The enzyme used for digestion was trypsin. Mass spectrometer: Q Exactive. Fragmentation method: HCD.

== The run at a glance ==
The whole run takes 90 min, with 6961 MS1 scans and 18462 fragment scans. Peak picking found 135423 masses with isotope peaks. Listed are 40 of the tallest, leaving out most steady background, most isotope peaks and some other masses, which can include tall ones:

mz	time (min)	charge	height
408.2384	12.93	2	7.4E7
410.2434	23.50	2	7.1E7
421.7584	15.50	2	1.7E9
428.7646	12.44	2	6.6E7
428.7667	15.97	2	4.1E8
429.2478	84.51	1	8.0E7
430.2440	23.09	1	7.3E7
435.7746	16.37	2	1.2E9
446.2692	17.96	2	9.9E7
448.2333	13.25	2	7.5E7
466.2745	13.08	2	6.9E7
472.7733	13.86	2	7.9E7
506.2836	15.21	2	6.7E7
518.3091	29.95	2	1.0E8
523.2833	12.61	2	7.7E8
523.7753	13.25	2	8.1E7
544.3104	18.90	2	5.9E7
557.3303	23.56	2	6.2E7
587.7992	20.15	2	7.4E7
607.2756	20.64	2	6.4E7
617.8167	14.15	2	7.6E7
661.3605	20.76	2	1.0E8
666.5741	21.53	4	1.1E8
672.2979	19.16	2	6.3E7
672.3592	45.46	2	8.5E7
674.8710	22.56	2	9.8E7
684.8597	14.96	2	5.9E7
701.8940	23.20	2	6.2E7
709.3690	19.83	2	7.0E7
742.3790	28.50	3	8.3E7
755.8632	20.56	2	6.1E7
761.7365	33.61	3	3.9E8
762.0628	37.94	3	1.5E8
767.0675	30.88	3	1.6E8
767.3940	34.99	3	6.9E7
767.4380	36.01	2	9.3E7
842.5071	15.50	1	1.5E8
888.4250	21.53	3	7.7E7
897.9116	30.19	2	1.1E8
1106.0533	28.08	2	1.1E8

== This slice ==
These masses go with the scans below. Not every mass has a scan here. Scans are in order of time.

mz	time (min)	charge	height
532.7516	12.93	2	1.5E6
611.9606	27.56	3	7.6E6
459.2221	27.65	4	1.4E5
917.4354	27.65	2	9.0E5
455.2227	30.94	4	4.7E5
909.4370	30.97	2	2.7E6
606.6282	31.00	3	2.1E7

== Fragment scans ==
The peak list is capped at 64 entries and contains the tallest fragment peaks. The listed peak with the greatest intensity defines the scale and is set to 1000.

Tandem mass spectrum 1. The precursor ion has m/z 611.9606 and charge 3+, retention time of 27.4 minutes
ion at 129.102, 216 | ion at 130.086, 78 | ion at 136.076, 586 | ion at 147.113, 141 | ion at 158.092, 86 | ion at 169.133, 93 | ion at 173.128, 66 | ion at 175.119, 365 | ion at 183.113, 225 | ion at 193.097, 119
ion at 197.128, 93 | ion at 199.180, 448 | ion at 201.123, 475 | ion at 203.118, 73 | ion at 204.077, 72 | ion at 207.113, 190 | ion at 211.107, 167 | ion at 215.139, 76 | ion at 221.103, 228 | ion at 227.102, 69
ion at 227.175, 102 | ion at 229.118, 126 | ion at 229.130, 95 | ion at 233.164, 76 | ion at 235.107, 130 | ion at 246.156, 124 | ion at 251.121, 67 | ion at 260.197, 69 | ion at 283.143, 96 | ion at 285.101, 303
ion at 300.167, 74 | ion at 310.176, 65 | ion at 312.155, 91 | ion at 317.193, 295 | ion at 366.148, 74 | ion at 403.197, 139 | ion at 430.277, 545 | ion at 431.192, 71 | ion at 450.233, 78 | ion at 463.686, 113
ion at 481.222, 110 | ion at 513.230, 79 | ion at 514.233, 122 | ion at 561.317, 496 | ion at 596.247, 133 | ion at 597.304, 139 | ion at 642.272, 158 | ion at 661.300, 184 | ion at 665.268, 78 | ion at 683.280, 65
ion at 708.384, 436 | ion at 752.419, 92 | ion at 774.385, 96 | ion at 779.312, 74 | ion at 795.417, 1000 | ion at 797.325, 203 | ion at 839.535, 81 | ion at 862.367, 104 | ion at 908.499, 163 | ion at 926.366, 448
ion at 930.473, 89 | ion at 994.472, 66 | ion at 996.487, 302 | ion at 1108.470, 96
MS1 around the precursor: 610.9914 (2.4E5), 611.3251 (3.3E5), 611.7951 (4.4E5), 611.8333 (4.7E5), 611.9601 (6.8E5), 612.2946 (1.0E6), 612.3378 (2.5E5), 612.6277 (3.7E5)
Putative peptide: M(ox)HPVDSNELSFMLAAR
How sure: 98%
Peaks accounted for: 158.092 = y1-17 | 169.133 = int PV-28 | 173.128 = int LS-28 | 175.119 = y1 | 183.113 = int LS-18 | 197.128 = int PV | 201.123 = int LS | 207.113 = int SF-28 | 221.103 = b2-64 | 229.130 = y2-17 | 235.107 = int SF | 246.156 = y2 | 285.101 = b2 | 300.167 = y3-17 | 312.155 = int PVD | 317.193 = y3 | 366.148 = int SFM | 430.277 = y4 | 463.686 = b8^2 | 481.222 = b4 | 513.230 = int PVDSN | 561.317 = y5 | 596.247 = b5 | 642.272 = int PVDSNE | 665.268 = b6-18 | 683.280 = b6 | 708.384 = y6 | 779.312 = b7-18 | 795.417 = y7 | 797.325 = b7 | 862.367 = b8-64 | 908.499 = y8 | 926.366 = b8 | 1108.470 = b10-18

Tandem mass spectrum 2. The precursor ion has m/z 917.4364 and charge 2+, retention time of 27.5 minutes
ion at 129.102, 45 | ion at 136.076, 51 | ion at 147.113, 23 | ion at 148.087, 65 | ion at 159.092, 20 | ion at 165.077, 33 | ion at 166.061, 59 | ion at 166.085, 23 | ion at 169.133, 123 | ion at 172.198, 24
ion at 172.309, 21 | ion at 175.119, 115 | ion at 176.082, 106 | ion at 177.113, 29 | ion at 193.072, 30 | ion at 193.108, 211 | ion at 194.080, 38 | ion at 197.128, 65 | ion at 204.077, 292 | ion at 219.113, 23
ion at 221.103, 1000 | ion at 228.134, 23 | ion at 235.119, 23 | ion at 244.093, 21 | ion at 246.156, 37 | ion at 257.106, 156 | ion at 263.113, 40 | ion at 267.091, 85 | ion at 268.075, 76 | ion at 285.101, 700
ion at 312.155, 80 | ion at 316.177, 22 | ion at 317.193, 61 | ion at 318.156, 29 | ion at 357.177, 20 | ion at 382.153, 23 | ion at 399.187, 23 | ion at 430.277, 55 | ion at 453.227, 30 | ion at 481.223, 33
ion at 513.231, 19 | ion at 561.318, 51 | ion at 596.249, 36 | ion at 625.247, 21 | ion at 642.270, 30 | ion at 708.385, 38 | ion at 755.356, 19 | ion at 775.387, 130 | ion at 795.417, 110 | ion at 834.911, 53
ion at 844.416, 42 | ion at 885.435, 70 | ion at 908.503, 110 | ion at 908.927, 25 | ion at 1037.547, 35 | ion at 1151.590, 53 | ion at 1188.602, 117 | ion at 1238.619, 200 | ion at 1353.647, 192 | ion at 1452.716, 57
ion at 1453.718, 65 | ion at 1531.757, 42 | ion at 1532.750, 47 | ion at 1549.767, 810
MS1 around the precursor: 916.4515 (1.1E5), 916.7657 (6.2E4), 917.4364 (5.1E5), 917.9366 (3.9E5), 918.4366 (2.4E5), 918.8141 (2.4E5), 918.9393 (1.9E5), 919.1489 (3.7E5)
The same neutral mass as scan 1, at another charge and at about the same time. The peaks in common include that scan's y1, y2, y3, y4, y5, y6, y7 and y8.
Putative peptide: M(ox)HPVDSNELSFMLAAR
How sure: 99%
Peaks accounted for: 169.133 = int PV-28 | 175.119 = y1 | 197.128 = int PV | 221.103 = b2-64 | 235.119 = int HP | 244.093 = int NE | 246.156 = y2 | 257.106 = a2 | 267.091 = b2-18 | 285.101 = b2 | 312.155 = int PVD | 317.193 = y3 | 318.156 = b3-64 | 357.177 = int NEL | 382.153 = b3 | 399.187 = int PVDS | 430.277 = y4 | 453.227 = a4 | 481.223 = b4 | 513.231 = int PVDSN | 561.318 = y5 | 596.249 = b5 | 642.270 = int PVDSNE | 708.385 = y6 | 775.387 = y14^2 | 795.417 = y7 | 834.911 = y15-18^2 | 885.435 = precursor-64^2 | 908.503 = y8 | 908.927 = precursor-17^2 | 1037.547 = y9 | 1151.590 = y10 | 1238.619 = y11 | 1353.647 = y12 | 1452.716 = y13 | 1453.718 = y13+i | 1531.757 = y14-18 | 1532.750 = y14-17 | 1549.767 = y14

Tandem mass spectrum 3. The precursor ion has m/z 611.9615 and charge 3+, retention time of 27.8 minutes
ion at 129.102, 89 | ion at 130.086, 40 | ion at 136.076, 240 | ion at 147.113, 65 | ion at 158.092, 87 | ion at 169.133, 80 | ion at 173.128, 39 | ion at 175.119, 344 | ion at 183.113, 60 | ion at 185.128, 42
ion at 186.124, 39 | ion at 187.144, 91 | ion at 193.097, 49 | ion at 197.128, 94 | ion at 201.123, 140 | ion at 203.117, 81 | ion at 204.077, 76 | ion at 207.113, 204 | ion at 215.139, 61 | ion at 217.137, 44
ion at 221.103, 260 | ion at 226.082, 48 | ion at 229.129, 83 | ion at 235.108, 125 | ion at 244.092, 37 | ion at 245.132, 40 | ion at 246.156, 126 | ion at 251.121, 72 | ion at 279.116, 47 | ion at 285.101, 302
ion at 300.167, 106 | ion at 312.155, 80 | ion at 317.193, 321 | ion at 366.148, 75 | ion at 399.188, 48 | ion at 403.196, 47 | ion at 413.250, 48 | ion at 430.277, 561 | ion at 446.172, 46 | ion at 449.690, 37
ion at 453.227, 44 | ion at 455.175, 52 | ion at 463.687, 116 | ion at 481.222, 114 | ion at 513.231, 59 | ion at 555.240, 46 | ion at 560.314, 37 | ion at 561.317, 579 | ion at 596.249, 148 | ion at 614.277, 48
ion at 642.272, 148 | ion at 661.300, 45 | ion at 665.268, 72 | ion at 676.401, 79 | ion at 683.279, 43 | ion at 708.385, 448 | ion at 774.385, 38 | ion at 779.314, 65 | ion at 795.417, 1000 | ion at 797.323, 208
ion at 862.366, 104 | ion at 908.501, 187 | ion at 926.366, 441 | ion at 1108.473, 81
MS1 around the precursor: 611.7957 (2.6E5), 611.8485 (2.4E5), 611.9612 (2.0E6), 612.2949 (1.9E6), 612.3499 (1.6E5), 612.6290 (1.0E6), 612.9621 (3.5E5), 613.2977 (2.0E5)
Same precursor as scan 1 and at about the same time. Recurring here: that scan's y1, y2, y3, y4, y5, y6, y7 and y8.
Putative peptide: M(ox)HPVDSNELSFMLAAR
How sure: 98%
Peaks accounted for: 158.092 = y1-17 | 169.133 = int PV-28 | 173.128 = int LS-28 | 175.119 = y1 | 183.113 = int LS-18 | 185.128 = int LA | 197.128 = int PV | 201.123 = int LS | 207.113 = int SF-28 | 217.137 = int ML-28 | 221.103 = b2-64 | 226.082 = int NE-18 | 229.129 = y2-17 | 235.108 = int SF | 244.092 = int NE | 245.132 = int ML | 246.156 = y2 | 251.121 = int FM-28 | 279.116 = int FM | 285.101 = b2 | 300.167 = y3-17 | 312.155 = int PVD | 317.193 = y3 | 366.148 = int SFM | 399.188 = int PVDS | 413.250 = y4-17 | 430.277 = y4 | 453.227 = a4 | 455.175 = b8-17^2 | 463.687 = b8^2 | 481.222 = b4 | 513.231 = int PVDSN | 561.317 = y5 | 596.249 = b5 | 642.272 = int PVDSNE | 665.268 = b6-18 | 683.279 = b6 | 708.385 = y6 | 779.314 = b7-18 | 795.417 = y7 | 797.323 = b7 | 862.366 = b8-64 | 908.501 = y8 | 926.366 = b8 | 1108.473 = b10-18

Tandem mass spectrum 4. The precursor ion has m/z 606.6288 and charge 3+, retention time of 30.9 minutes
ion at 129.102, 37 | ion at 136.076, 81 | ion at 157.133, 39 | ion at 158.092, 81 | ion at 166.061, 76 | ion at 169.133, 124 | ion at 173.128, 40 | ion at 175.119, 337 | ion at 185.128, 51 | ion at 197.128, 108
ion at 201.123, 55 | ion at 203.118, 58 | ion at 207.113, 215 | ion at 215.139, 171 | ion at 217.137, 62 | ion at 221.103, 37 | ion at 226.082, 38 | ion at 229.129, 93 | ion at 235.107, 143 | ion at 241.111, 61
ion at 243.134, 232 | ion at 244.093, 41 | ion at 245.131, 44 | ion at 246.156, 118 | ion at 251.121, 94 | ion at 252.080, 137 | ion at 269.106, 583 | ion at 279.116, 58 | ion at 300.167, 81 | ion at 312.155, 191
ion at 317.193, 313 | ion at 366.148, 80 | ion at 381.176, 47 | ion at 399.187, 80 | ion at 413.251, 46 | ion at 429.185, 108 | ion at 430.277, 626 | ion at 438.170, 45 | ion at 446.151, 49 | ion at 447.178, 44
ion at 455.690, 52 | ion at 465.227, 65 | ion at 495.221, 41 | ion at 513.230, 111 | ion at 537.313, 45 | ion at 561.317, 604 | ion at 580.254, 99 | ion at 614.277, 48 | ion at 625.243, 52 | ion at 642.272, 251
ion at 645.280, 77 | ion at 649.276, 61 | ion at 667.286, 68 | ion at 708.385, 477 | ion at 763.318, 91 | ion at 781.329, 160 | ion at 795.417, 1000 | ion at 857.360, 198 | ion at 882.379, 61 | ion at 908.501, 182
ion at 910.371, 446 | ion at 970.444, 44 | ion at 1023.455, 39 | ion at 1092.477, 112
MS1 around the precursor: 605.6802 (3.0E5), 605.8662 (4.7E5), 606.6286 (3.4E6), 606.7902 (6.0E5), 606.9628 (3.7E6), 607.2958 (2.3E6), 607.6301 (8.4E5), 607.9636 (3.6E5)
Compared with scan 2, the neutral mass is about 15.99 Da lighter. Shared peaks include scan 2's y1, y2, y3, y4, y5, y6, y7 and y8. Moved by the same mass: scan 2's b2 to 269.106, b4 to 465.227, b5 to 580.254.
Putative peptide: MHPVDSNELSFMLAAR
How sure: 99%
Peaks accounted for: 157.133 = int LA-28 | 158.092 = y1-17 | 169.133 = int PV-28 | 173.128 = int LS-28 | 175.119 = y1 | 185.128 = int LA | 197.128 = int PV | 201.123 = int LS | 207.113 = int SF-28 | 215.139 = int EL-28 | 217.137 = int ML-28 | 226.082 = int NE-18 | 229.129 = y2-17 | 235.107 = int SF | 241.111 = a2 | 243.134 = int EL | 244.093 = int NE | 245.131 = int ML | 246.156 = y2 | 251.121 = int FM-28 | 269.106 = b2 | 279.116 = int FM | 300.167 = y3-17 | 312.155 = int PVD | 317.193 = y3 | 366.148 = int SFM | 399.187 = int PVDS | 413.251 = y4-17 | 430.277 = y4 | 446.151 = int DSNE | 447.178 = b8-17^2 | 455.690 = b8^2 | 465.227 = b4 | 513.230 = int PVDSN | 561.317 = y5 | 580.254 = b5 | 642.272 = int PVDSNE | 649.276 = b6-18 | 667.286 = b6 | 708.385 = y6 | 763.318 = b7-18 | 781.329 = b7 | 795.417 = y7 | 882.379 = a8 | 908.501 = y8 | 910.371 = b8 | 1023.455 = b9 | 1092.477 = b10-18

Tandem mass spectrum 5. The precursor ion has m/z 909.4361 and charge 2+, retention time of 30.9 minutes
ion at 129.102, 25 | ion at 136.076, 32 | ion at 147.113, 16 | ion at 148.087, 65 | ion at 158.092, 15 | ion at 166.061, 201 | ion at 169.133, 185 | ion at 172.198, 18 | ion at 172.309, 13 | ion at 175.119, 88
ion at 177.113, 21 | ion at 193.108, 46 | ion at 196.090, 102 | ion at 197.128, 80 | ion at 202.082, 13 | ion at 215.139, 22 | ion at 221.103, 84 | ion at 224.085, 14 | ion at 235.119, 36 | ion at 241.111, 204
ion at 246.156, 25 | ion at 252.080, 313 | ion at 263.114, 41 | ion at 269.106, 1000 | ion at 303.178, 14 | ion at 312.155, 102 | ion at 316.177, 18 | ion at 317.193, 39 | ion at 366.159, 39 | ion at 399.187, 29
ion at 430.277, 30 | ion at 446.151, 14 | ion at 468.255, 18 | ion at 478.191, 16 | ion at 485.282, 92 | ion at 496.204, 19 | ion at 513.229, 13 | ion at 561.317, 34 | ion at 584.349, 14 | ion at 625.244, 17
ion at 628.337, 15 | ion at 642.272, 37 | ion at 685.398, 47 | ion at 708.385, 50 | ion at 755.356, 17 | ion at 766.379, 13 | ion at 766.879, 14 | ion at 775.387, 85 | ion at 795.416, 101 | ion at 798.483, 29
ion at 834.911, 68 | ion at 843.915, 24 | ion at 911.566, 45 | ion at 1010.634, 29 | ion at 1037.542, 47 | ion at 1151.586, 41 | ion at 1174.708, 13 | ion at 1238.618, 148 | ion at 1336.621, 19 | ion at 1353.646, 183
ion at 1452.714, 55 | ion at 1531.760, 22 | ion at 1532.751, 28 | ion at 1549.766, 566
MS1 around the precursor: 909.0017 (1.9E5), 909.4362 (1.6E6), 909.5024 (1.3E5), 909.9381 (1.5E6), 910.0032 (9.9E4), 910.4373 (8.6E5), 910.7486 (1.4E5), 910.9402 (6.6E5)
The same neutral mass as scan 4, in a different charge state and at about the same time. Recurring here: that scan's b2, y1, y2, y3, y4, y5, y6 and y7.
Putative peptide: MHPVDSNELSFMLAAR
How sure: 99%
Peaks accounted for: 158.092 = y1-17 | 169.133 = int PV-28 | 175.119 = y1 | 197.128 = int PV | 202.082 = int SN | 235.119 = int HP | 241.111 = a2 | 246.156 = y2 | 269.106 = b2 | 312.155 = int PVD | 317.193 = y3 | 366.159 = b3 | 399.187 = int PVDS | 430.277 = y4 | 446.151 = int DSNE | 513.229 = int PVDSN | 561.317 = y5 | 642.272 = int PVDSNE | 708.385 = y6 | 766.379 = y14-18^2 | 766.879 = y14-17^2 | 775.387 = y14^2 | 795.416 = y7 | 834.911 = y15-18^2 | 843.915 = y15^2 | 1037.542 = y9 | 1151.586 = y10 | 1238.618 = y11 | 1336.621 = y12-17 | 1353.646 = y12 | 1452.714 = y13 | 1531.760 = y14-18 | 1532.751 = y14-17 | 1549.766 = y14

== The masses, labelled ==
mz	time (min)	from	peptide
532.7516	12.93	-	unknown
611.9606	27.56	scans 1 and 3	M(ox)HPVDSNELSFMLAAR
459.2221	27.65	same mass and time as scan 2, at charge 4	M(ox)HPVDSNELSFMLAAR
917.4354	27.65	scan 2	M(ox)HPVDSNELSFMLAAR
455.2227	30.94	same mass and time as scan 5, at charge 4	MHPVDSNELSFMLAAR
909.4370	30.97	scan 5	MHPVDSNELSFMLAAR
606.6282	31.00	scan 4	MHPVDSNELSFMLAAR